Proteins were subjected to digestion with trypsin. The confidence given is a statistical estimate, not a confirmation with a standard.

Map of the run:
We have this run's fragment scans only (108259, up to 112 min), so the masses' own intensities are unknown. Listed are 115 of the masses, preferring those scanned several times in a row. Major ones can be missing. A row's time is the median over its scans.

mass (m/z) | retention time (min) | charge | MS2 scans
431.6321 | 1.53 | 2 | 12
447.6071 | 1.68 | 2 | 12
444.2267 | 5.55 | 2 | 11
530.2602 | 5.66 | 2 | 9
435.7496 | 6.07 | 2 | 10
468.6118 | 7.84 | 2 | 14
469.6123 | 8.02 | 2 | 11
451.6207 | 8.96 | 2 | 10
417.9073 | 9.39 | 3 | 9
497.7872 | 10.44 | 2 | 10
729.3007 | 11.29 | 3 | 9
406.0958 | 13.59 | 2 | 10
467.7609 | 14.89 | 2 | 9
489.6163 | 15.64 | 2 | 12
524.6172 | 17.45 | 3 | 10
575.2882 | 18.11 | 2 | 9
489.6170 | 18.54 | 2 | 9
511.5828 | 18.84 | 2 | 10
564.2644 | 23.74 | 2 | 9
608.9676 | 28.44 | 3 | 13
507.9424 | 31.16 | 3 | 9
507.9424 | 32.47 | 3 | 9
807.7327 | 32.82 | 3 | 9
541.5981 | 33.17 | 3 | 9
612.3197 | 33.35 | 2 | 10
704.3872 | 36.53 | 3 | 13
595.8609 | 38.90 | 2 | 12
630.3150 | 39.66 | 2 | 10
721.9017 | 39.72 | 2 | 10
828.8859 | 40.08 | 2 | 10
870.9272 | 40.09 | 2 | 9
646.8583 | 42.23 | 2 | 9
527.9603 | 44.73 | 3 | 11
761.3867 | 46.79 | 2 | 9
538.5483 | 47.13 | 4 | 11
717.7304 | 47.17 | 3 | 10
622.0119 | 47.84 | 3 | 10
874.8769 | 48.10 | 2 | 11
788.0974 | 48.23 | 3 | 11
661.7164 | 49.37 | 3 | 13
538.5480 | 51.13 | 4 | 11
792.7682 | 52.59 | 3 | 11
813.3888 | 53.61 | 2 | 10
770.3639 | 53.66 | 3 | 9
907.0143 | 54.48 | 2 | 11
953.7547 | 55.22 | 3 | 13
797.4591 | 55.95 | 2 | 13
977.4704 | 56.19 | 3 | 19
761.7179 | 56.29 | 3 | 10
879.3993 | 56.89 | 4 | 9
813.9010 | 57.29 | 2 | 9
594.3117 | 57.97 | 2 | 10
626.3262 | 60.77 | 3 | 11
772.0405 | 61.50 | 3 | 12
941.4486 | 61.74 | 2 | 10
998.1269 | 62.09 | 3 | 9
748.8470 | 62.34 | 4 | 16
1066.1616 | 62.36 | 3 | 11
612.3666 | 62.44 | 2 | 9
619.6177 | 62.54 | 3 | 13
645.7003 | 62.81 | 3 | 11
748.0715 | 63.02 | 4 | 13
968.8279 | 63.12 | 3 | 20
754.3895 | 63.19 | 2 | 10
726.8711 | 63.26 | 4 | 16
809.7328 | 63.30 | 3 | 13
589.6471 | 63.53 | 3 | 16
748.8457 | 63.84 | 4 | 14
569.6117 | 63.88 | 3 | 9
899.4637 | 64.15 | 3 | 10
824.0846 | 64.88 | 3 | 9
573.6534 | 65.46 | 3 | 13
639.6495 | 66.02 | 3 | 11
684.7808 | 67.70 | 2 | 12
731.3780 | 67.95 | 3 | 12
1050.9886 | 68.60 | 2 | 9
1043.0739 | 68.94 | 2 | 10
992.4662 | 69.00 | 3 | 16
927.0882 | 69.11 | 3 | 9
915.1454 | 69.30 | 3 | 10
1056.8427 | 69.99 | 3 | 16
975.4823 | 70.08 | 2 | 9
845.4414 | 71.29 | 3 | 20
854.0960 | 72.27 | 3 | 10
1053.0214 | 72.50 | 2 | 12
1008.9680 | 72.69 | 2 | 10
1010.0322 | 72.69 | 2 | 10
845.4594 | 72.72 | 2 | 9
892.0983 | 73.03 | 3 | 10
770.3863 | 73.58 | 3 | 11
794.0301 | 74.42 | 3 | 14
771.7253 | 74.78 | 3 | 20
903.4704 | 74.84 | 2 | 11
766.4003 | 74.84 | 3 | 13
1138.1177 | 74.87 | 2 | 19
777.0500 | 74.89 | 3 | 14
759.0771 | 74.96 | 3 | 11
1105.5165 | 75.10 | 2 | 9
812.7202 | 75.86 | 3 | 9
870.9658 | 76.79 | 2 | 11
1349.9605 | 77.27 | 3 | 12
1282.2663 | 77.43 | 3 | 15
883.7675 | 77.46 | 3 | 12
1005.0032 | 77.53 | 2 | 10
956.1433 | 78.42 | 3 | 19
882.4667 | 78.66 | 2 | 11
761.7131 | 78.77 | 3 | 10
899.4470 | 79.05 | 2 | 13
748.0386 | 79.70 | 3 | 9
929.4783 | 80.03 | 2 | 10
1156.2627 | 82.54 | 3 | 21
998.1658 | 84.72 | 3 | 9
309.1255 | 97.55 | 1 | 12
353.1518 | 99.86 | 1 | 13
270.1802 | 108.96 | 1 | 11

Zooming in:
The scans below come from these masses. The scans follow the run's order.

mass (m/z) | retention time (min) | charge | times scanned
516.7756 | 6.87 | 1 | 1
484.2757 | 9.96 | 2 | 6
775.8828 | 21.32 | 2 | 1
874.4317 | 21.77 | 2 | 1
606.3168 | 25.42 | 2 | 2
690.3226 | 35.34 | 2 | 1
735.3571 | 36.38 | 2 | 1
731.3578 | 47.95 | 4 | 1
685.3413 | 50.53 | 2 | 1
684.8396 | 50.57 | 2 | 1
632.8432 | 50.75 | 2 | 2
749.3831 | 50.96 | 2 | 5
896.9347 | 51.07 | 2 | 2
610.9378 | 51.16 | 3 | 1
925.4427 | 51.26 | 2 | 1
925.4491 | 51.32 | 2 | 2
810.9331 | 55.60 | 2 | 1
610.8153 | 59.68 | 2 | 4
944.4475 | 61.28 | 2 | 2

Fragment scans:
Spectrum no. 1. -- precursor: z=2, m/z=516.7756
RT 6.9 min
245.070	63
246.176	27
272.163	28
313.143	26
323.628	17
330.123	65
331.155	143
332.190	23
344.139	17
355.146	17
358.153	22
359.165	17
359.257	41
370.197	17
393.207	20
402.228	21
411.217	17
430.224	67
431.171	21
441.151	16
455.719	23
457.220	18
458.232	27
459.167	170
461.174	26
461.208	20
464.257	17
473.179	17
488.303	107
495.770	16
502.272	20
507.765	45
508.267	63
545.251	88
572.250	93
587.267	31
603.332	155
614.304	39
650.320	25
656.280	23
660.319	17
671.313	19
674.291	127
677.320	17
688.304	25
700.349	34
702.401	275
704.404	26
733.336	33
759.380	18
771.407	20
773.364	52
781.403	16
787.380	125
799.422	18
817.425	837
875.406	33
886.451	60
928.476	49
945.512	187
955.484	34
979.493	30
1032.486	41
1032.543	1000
Best candidate: SKDVDEIVK
Certainty: firm
Also possible: none in contention
Peak annotations:
y2: 246.176
b3-18: 313.143
b3: 331.155
y3: 359.257
a4: 402.228
b4: 430.224
int(DVDE): 459.167
y8-18(2+): 464.257
y4: 488.303
precursor-18(2+): 507.765
precursor-17(2+): 508.267
b5: 545.251
y5: 603.332
b6-18: 656.280
b6: 674.291
y6: 702.401
a7: 759.380
b7: 787.380
y7-18: 799.422
y7: 817.425
b8: 886.451
y8-17: 928.476
y8: 945.512
precursor: 1032.543

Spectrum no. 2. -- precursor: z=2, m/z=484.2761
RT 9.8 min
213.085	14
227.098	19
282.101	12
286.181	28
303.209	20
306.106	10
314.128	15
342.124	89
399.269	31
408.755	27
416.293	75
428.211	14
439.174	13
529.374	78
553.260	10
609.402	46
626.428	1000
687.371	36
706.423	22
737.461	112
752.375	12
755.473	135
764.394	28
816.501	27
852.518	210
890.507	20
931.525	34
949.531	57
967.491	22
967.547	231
Best candidate: DPEPIIKR
Certainty: tentative
Also possible: DPEPILKR - tentative
The sequence fits with Ile and with Leu.
Peak annotations, assuming the first:
b2: 213.085
int(PE): 227.098
y2-17: 286.181
y2: 303.209
a3: 314.128
b3: 342.124
y3-17: 399.269
y3: 416.293
b4: 439.174
y4: 529.374
y5-17: 609.402
y5: 626.428
y6-18: 737.461
y6: 755.473
y7: 852.518
precursor: 967.547

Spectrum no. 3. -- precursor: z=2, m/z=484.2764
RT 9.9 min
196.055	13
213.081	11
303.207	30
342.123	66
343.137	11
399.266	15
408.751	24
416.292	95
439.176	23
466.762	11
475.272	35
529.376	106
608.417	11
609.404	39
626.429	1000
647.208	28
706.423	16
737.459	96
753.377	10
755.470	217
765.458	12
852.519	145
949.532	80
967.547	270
Best candidate: DPEPIIKR
Certainty: tentative
Also possible: DPEPILKR - tentative
The sequence fits with Ile and with Leu.
Peak annotations, assuming the first:
b2: 213.081
y2: 303.207
b3: 342.123
y3-17: 399.266
y3: 416.292
b4: 439.176
precursor-18(2+): 475.272
y4: 529.376
y5-17: 609.404
y5: 626.429
y6-18: 737.459
y6: 755.470
y7: 852.519
precursor: 967.547

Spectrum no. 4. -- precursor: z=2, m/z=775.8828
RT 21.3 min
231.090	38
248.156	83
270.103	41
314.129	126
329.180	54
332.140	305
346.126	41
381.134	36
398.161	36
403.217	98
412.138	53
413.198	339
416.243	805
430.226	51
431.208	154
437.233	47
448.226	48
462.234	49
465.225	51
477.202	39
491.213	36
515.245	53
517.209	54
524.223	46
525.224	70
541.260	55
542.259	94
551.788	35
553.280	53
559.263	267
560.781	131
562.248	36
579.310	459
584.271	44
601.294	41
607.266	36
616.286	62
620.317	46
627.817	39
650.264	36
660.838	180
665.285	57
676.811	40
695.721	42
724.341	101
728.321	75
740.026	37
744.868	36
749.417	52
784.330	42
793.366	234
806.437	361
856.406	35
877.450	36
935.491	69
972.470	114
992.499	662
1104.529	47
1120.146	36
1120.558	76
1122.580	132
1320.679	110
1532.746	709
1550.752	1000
Best candidate: TETVQGEGGIYPATK
Certainty: firm
Also possible: none in contention
Peak annotations:
y2: 248.156
b3-18: 314.129
int(TVQ): 329.180
b3: 332.140
a4: 403.217
b4-18: 413.198
y4: 416.243
b4: 431.208
b5-18: 541.260
y11-18(2+): 551.788
b5: 559.263
y11(2+): 560.781
y5: 579.310
b6: 616.286
y13(2+): 660.838
b7-17: 728.321
y7: 749.417
b8-18: 784.330
y8: 806.437
y9: 935.491
b10: 972.470
y10: 992.499
y11: 1120.558
y13: 1320.679
precursor: 1550.752

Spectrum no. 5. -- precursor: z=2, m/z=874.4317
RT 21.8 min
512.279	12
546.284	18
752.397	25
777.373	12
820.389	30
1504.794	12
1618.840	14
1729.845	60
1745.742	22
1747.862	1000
Best candidate: EDVKDASVTASVVENGK
Certainty: tentative
Also possible: none in contention
Peak annotations:
y5: 546.284
y15(2+): 752.397
y16: 1618.840
precursor: 1747.862

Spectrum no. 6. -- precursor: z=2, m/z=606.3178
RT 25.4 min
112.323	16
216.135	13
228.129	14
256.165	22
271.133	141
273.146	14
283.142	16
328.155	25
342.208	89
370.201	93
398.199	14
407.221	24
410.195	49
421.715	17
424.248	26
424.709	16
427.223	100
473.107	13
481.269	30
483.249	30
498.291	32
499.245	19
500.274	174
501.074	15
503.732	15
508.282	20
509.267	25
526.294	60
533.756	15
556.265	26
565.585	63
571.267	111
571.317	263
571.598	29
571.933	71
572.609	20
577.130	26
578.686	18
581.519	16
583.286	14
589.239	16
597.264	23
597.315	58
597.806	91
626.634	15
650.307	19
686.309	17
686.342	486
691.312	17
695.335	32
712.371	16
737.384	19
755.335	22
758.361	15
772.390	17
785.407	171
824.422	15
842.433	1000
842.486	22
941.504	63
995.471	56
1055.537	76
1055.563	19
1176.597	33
Best candidate: GVNVGVDAPVER
Certainty: firm
Also possible: none in contention
Peak annotations:
int(VGV): 256.165
b3: 271.133
a4: 342.208
b4: 370.201
b5-17: 410.195
y8(2+): 421.715
b5: 427.223
y4-17: 483.249
y4: 500.274
b6-18: 508.282
b6-17: 509.267
b6: 526.294
y5: 571.317
precursor-18(2+): 597.315
precursor-17(2+): 597.806
y6: 686.342
b8-17: 695.335
b8: 712.371
y7: 785.407
y8-18: 824.422
y8: 842.433
y9: 941.504
y10: 1055.537

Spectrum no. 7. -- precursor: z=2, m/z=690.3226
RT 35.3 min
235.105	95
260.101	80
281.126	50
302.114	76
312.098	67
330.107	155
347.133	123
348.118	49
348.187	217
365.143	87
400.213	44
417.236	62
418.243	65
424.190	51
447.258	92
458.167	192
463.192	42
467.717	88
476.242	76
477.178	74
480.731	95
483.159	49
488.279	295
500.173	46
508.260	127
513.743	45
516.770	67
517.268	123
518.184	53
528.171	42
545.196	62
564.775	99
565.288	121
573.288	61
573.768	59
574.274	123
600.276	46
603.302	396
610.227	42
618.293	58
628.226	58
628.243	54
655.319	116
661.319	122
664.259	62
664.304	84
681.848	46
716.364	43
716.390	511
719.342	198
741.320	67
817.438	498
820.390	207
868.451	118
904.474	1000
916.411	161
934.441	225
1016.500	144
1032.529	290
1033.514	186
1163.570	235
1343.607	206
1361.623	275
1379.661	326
Best candidate: ESMQSTLDAEIR
Certainty: firm
Also possible: none in contention
Peak annotations:
b3-18: 330.107
b3: 348.118
y3-17: 400.213
b4-18: 458.167
y4: 488.279
y9-17(2+): 508.260
y9(2+): 516.770
b5-18: 545.196
y10-18(2+): 573.288
y10-17(2+): 573.768
y5: 603.302
b6: 664.259
y6: 716.390
y7: 817.438
y8: 904.474
y9: 1032.529
y10: 1163.570

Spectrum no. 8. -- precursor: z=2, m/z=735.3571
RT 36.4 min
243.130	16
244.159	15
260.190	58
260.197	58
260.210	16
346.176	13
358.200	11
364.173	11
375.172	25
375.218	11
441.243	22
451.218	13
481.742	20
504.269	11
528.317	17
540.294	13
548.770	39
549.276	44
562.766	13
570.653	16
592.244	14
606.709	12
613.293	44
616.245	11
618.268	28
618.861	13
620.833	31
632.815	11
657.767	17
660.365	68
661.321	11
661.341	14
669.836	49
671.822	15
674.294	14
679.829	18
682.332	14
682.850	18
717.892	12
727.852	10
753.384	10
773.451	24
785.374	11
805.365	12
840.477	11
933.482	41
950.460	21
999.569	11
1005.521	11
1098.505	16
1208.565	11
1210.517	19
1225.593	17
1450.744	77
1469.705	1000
Best candidate: MLEYC(cam)IREDLK
Certainty: firm
Also possible: none in contention
Peak annotations:
y2: 260.197
a3: 346.176
y3-17: 358.200
y3: 375.218
y4: 504.269
y8(2+): 548.770
y8(2+) 13C: 549.276
y9(2+): 613.293
y5: 660.365
y10-17(2+): 661.321
y10(2+): 669.836
y6: 773.451
y7: 933.482
y9-17: 1208.565
b9: 1210.517
y9: 1225.593
precursor: 1469.705

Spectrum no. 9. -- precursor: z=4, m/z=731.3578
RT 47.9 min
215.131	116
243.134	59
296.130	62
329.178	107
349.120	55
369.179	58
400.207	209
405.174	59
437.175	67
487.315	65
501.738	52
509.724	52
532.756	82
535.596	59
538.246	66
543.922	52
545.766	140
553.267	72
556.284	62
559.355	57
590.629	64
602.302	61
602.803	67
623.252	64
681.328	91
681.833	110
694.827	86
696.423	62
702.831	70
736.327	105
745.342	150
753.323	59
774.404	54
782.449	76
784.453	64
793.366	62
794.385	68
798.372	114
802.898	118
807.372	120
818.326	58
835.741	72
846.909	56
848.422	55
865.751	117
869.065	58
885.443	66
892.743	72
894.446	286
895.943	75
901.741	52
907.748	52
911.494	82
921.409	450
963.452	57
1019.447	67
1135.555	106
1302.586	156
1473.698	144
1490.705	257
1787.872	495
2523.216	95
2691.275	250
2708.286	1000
Best candidate: TLNALADHGNGAPSIEGTYEESHAIINK
Certainty: good
Also possible: none in contention
Peak annotations:
int(IE): 243.134
b3: 329.178
y4: 487.315
b11(2+): 532.756
y10(2+): 602.302
y10(2+) 13C: 602.803
y12(2+): 681.328
y12(2+) 13C: 681.833
y7: 782.449
y16-18(2+): 885.443
y16(2+): 894.446
y8: 911.494
b12: 1135.555
b14-17: 1302.586
y13-17: 1473.698
y13: 1490.705
y16: 1787.872
y24: 2523.216
y26-17: 2691.275
y26: 2708.286

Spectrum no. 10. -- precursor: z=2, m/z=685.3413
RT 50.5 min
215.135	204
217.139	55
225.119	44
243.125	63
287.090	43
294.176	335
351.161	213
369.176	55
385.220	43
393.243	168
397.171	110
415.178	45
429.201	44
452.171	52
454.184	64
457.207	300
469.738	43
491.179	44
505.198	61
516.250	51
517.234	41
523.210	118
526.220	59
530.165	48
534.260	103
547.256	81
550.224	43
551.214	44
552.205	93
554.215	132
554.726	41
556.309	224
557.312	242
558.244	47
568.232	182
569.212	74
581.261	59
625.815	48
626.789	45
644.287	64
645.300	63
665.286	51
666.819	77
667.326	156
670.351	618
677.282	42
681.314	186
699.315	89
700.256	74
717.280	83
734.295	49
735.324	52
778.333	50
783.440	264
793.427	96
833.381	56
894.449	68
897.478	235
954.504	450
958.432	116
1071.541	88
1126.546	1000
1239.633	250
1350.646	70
Best candidate: EIGDGNLNYVFK picked at isotope +1
Certainty: firm
Also possible: none in contention
Peak annotations:
a2: 215.135
b2-18: 225.119
y2: 294.176
y3: 393.243
b4-18: 397.171
b4: 415.178
b5-18: 454.184
y4: 556.309
y4 13C: 557.312
b6-18: 568.232
b6-17: 569.212
y5: 670.351
b7-18: 681.314
b7: 699.315
y6: 783.440
y7: 897.478
y8: 954.504
b9-18: 958.432
y10: 1126.546
y11: 1239.633

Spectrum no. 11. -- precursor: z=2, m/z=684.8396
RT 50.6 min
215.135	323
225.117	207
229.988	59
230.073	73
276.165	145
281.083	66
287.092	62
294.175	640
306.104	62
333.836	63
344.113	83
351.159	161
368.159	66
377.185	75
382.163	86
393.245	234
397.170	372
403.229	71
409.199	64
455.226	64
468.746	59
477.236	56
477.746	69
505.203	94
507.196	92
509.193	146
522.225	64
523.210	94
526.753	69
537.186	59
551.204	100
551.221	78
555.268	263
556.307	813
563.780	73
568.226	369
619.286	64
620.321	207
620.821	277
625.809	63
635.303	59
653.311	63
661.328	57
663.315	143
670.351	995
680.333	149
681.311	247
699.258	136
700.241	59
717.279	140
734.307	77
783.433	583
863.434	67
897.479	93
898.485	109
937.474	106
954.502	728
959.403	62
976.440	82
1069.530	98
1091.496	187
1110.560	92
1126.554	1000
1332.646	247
Best candidate: EIGDGNLNYVFK
Certainty: firm
Also possible: none in contention
Peak annotations:
a2: 215.135
y3: 393.245
b4-18: 397.170
y9-17(2+): 526.753
y10-17(2+): 555.268
y4: 556.307
y10(2+): 563.780
b6-18: 568.226
y11(2+): 620.321
y11(2+) 13C: 620.821
y5: 670.351
b7-18: 681.311
y6: 783.433
y7: 897.479
y8-17: 937.474
y8: 954.502
b9-17: 959.403
b9: 976.440
y9: 1069.530
y10: 1126.554

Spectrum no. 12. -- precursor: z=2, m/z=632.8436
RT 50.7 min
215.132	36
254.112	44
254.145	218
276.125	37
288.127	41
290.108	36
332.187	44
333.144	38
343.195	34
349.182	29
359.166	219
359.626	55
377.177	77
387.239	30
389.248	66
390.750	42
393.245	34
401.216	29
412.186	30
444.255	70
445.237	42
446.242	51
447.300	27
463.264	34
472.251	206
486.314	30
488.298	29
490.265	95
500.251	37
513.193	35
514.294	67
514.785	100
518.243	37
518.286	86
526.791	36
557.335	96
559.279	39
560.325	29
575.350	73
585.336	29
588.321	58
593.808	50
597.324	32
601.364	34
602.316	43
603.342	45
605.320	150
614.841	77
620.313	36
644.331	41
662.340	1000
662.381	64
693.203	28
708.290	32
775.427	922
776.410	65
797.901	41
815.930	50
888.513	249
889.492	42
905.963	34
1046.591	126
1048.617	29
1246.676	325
Best candidate: AFGTILGSEITR
Certainty: firm
Also possible: none in contention
Peak annotations:
a4: 349.182
b4-18: 359.166
b4: 377.177
y3: 389.248
b5-18: 472.251
b5: 490.265
y10-18(2+): 514.785
y4: 518.286
a6: 575.350
b6-18: 585.336
y11-18(2+): 588.321
y11(2+): 597.324
b6: 603.342
y5: 605.320
y6-18: 644.331
y6: 662.340
y7: 775.427
y8: 888.513
y10: 1046.591

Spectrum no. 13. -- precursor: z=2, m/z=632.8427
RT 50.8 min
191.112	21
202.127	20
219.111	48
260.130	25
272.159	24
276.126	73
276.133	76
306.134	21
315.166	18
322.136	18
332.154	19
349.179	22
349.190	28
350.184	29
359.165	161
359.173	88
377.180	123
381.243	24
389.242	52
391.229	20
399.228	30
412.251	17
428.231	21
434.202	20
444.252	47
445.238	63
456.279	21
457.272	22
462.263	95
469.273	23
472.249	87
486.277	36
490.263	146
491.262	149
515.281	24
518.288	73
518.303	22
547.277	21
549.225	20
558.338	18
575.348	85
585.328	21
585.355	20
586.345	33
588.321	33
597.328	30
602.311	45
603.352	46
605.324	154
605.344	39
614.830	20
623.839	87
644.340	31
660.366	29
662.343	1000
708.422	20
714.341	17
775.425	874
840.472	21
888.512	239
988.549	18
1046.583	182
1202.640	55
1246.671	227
Same precursor as scan 12 and at about the same time. The peaks in common include scan 12's y3, y4, y5, y6, y7, y8, y10 and y11(2+).
Best candidate: AFGTILGSEITR
Certainty: firm
Also possible: none in contention
Peak annotations:
b2: 219.111
int(GTI): 272.159
b3: 276.133
b4-18: 359.173
b4: 377.180
y3: 389.242
b5-18: 472.249
y9-18(2+): 486.277
b5: 490.263
y10-17(2+): 515.281
y4: 518.288
a6: 575.348
b6-18: 585.328
y11-18(2+): 588.321
y11(2+): 597.328
b6: 603.352
y5: 605.324
precursor-18(2+): 623.839
y6-18: 644.340
b7: 660.366
y6: 662.343
y7: 775.425
y8: 888.512
y10: 1046.583

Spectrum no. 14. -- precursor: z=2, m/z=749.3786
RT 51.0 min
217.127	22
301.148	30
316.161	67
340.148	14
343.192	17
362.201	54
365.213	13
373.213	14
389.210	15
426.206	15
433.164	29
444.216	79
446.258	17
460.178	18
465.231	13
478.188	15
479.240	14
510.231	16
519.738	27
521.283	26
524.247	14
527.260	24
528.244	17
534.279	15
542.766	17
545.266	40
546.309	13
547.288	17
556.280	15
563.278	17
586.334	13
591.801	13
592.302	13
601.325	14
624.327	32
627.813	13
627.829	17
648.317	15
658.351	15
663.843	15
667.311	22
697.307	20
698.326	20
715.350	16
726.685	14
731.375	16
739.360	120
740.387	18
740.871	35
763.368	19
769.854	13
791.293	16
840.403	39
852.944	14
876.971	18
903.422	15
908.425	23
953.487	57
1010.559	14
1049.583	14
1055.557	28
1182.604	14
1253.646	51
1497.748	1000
Best candidate: PFAQTITDYVSAGK
Certainty: firm
Also possible: none in contention
Peak annotations:
int(AQT): 301.148
b3: 316.161
y4: 362.201
b4-18: 426.206
b4: 444.216
b5-18: 527.260
b5-17: 528.244
b5: 545.266
y11(2+): 591.801
y11(2+) 13C: 592.302
y6: 624.327
b6: 658.351
y7: 739.360
precursor-18(2+): 740.387
precursor-17(2+): 740.871
y8: 840.403
y9: 953.487
y11: 1182.604
y12: 1253.646
precursor: 1497.748

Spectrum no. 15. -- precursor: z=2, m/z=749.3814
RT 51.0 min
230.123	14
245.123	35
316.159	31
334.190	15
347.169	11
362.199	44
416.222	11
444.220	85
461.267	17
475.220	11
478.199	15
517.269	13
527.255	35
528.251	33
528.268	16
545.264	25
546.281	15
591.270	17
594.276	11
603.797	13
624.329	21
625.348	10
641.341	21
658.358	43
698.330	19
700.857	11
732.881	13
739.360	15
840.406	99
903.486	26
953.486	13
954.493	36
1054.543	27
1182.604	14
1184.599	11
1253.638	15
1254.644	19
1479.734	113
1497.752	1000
Same precursor as scan 14 and at about the same time. Shared peaks include that scan's b6, y4, y6, y7, y8, y9, y11 and y12.
Best candidate: PFAQTITDYVSAGK
Certainty: firm
Also possible: none in contention
Peak annotations:
b2: 245.123
b3: 316.159
int(FAQ): 347.169
y4: 362.199
b4: 444.220
y5: 461.267
b5-18: 527.255
b5-17: 528.251
b5: 545.264
y6: 624.329
b6-17: 641.341
b6: 658.358
y13(2+): 700.857
y7: 739.360
y8: 840.406
y9: 953.486
y10: 1054.543
y11: 1182.604
y12: 1253.638
y12 13C: 1254.644
precursor: 1497.752

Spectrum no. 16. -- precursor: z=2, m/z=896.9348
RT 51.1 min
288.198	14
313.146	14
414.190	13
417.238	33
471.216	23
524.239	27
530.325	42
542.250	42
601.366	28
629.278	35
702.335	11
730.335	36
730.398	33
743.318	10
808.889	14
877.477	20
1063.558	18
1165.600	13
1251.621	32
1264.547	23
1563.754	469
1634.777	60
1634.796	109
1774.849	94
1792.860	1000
Best candidate: GTAPSGASTGEFEALELR
Certainty: firm
Also possible: none in contention
Peak annotations:
y2: 288.198
int(APSG): 313.146
b5: 414.190
y3: 417.238
b6: 471.216
b7-18: 524.239
y4: 530.325
b7: 542.250
y5: 601.366
b8: 629.278
a9: 702.335
b9: 730.335
y6: 730.398
y16-18(2+): 808.889
y7: 877.477
y9: 1063.558
y11: 1251.621
y15: 1563.754
y16: 1634.796
precursor: 1792.860

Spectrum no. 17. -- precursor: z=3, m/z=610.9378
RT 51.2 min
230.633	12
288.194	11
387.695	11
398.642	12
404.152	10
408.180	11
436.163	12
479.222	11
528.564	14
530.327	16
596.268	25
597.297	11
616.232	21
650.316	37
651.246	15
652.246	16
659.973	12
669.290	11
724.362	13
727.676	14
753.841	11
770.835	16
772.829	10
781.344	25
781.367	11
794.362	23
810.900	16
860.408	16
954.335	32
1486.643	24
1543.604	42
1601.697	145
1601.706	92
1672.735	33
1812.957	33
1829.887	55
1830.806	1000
Best candidate: GTAPSGASTGEFEALELR plus a calcium ion in place of two protons (+37.947 Da), site not determined
Certainty: tentative
Also possible: none in contention
Peak annotations:
y4: 530.327
b11: 954.335
y14-18: 1486.643
b16: 1543.604
y15: 1601.706
y16: 1672.735
precursor: 1830.806

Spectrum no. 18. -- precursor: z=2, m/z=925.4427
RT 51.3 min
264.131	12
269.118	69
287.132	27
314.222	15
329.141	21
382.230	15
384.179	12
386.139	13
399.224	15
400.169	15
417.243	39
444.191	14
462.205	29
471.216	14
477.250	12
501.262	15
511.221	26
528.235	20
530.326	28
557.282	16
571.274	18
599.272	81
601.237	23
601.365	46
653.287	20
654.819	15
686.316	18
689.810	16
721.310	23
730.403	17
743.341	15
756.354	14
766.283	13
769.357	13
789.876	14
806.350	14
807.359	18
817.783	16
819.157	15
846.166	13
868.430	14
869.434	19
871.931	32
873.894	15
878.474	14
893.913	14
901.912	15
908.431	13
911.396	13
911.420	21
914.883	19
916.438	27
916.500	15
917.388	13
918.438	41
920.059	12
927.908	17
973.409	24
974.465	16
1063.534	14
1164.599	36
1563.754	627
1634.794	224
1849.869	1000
Compared with scan 16, the neutral mass is about 57.02 Da heavier. Shared peaks include that scan's y3, y4, y5, y6, y9, y15 and y16. Shifted by that mass: that scan's b5 to 471.216, b6 to 528.235, b7 to 599.272.
Best candidate: (cam)-GTAPSGASTGEFEALELR
Certainty: good
Also possible: none in contention
Peak annotations:
b3-18: 269.118
b3: 287.132
b4: 384.179
y3: 417.243
b5: 471.216
b6: 528.235
y4: 530.326
b7: 599.272
y5: 601.365
b8: 686.316
y6: 730.403
y17(2+): 868.430
precursor-18(2+): 916.438
b11: 973.409
y9: 1063.534
y15: 1563.754
y16: 1634.794
precursor: 1849.869

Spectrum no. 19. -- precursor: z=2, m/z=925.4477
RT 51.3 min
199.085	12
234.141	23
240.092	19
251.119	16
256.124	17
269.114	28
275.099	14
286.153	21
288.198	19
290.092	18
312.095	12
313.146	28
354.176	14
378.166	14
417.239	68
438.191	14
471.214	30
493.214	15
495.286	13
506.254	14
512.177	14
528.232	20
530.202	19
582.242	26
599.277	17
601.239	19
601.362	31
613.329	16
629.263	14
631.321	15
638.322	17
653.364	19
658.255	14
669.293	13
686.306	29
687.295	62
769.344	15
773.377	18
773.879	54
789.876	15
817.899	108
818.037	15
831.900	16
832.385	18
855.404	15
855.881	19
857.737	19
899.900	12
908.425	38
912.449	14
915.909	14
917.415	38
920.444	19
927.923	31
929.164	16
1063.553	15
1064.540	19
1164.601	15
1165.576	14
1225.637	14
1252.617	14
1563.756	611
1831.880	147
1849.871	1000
The same precursor as scan 18 and at about the same time. Shared peaks include that scan's b5, b6, b7, b8, y3, y5, y9 and y15.
Best candidate: (cam)-GTAPSGASTGEFEALELR
Certainty: fair
Also possible: none in contention
Peak annotations:
y2: 288.198
int(APSG): 313.146
y3: 417.239
b5: 471.214
b6: 528.232
b7: 599.277
y5: 601.362
b8: 686.306
b9-18: 769.344
y15-18(2+): 773.377
y15-17(2+): 773.879
y16(2+): 817.899
y9: 1063.553
y10: 1164.601
y15: 1563.756
precursor: 1849.871

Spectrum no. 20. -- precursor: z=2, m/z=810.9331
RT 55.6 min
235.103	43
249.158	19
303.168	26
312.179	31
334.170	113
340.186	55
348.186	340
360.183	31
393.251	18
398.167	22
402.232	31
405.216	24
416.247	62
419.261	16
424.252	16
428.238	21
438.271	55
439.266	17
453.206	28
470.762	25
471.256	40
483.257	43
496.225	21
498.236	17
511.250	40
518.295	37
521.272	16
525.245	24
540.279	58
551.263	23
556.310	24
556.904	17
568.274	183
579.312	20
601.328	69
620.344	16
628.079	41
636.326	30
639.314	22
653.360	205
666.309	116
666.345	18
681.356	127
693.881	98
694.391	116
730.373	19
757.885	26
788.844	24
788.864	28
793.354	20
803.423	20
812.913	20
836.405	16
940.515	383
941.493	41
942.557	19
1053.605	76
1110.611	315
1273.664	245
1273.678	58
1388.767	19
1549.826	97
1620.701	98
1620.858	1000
Best candidate: AYLYGLPIEYYKK
Certainty: firm
Also possible: none in contention
Peak annotations:
b2: 235.103
int(PIE): 340.186
b3: 348.186
y3: 438.271
y7(2+): 470.762
a4: 483.257
b4: 511.250
y8-18(2+): 518.295
a5: 540.279
b5: 568.274
y4: 601.328
a6: 653.360
int(PIEYY): 666.309
b6: 681.356
y11(2+): 693.881
y5: 730.373
y7: 940.515
y8: 1053.605
y9: 1110.611
y10: 1273.678
y12: 1549.826
precursor: 1620.858

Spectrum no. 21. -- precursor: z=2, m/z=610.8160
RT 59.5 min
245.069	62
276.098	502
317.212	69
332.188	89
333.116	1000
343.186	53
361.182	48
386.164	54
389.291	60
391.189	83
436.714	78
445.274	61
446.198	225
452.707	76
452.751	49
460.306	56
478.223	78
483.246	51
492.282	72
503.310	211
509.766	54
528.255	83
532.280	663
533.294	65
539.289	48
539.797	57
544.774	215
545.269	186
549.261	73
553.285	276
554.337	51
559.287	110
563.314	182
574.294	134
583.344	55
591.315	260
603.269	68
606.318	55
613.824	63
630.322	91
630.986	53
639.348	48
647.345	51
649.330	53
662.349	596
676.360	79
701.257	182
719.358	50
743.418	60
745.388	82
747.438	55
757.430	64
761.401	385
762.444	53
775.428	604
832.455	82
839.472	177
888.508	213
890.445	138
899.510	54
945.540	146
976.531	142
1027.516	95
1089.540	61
Best candidate: SDKFLAIIGPC(cam)
Certainty: firm
Also possible: none in contention
Peak annotations:
y2: 276.098
y3: 333.116
int(FLAI): 445.274
y4: 446.198
b4: 478.223
y5: 559.287
a5: 563.314
b5-17: 574.294
b5: 591.315
y6: 630.322
b6: 662.349
y7: 743.418
a7: 747.438
b7-18: 757.430
b7: 775.428
b8: 888.508
b9: 945.540

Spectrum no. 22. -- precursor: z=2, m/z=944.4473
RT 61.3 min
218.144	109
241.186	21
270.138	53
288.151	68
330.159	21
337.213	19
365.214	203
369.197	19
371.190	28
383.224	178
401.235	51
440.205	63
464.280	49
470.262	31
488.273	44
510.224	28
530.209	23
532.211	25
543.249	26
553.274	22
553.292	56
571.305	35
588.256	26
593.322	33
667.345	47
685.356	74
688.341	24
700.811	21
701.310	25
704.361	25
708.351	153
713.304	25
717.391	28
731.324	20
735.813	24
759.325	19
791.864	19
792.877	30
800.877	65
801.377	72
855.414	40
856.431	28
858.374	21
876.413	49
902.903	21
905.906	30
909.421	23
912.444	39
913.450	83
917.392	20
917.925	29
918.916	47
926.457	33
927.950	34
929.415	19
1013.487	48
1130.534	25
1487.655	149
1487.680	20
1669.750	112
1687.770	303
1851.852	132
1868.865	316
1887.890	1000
Best candidate: SISISTNGDTGFDEVFAK
Certainty: firm
Also possible: none in contention
Peak annotations:
y2: 218.144
b3-18: 270.138
b3: 288.151
y3: 365.214
b4-18: 383.224
b4: 401.235
y4: 464.280
b5-18: 470.262
b5: 488.273
b6-18: 571.305
y5: 593.322
b7-18: 685.356
y13(2+): 700.811
y13(2+) 13C: 701.310
y6: 708.351
y14-17(2+): 735.813
y15-18(2+): 791.864
y15(2+): 800.877
y15(2+) 13C: 801.377
y7: 855.414
b9-17: 858.374
y8: 912.444
y9: 1013.487
y14: 1487.655
y16-18: 1669.750
y16: 1687.770
precursor: 1887.890

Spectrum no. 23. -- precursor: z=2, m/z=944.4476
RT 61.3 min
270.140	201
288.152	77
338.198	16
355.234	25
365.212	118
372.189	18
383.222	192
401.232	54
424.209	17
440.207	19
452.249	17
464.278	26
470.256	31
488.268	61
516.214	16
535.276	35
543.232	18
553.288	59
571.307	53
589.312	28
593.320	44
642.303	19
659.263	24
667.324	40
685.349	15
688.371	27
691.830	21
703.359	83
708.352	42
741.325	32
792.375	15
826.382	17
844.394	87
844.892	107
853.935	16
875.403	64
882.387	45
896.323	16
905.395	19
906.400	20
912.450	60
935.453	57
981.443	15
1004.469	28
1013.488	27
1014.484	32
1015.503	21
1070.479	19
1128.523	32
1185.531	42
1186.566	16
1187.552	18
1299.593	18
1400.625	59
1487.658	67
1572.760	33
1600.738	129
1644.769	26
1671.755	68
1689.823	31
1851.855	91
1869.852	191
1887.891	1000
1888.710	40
The same precursor as scan 22 and at about the same time. The peaks in common include scan 22's b5, y3, y4, y5, y6, y8, y9 and y14.
Best candidate: SISISTNGDTGFDEVFAK
Certainty: firm
Also possible: none in contention
Peak annotations:
b3-18: 270.140
b3: 288.152
y3: 365.212
b4-18: 383.222
b4: 401.232
y4: 464.278
b5-18: 470.256
b5: 488.268
b6-18: 571.307
b6: 589.312
y5: 593.320
b7-18: 685.349
b7: 703.359
y6: 708.352
y15-17(2+): 792.375
y16(2+): 844.394
y16(2+) 13C: 844.892
b9: 875.403
y8: 912.450
precursor-18(2+): 935.453
y9: 1013.488
y9 13C: 1014.484
y10: 1128.523
y11: 1185.531
y12: 1299.593
y13: 1400.625
y14: 1487.658
y15: 1600.738
precursor: 1887.891

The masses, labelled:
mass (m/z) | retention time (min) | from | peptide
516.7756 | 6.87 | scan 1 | SKDVDEIVK
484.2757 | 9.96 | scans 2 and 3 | DPEPIIKR (I or L uncertain)
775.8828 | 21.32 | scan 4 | TETVQGEGGIYPATK
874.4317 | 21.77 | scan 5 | EDVKDASVTASVVENGK (uncertain)
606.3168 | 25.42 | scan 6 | GVNVGVDAPVER
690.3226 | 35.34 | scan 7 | ESMQSTLDAEIR
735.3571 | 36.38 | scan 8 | MLEYC(cam)IREDLK
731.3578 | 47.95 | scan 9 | TLNALADHGNGAPSIEGTYEESHAIINK
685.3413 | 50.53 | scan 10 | EIGDGNLNYVFK picked at isotope +1
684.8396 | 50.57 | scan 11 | EIGDGNLNYVFK
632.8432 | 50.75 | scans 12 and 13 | AFGTILGSEITR
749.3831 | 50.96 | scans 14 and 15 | PFAQTITDYVSAGK
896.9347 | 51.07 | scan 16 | GTAPSGASTGEFEALELR
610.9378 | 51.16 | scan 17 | GTAPSGASTGEFEALELR plus a calcium ion in place of two protons (+37.947 Da), site not determined (only a guess)
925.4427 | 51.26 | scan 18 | (cam)-GTAPSGASTGEFEALELR
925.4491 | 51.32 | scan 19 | (cam)-GTAPSGASTGEFEALELR (uncertain)
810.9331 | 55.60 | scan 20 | AYLYGLPIEYYKK
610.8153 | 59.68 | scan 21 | SDKFLAIIGPC(cam)
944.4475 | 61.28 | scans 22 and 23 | SISISTNGDTGFDEVFAK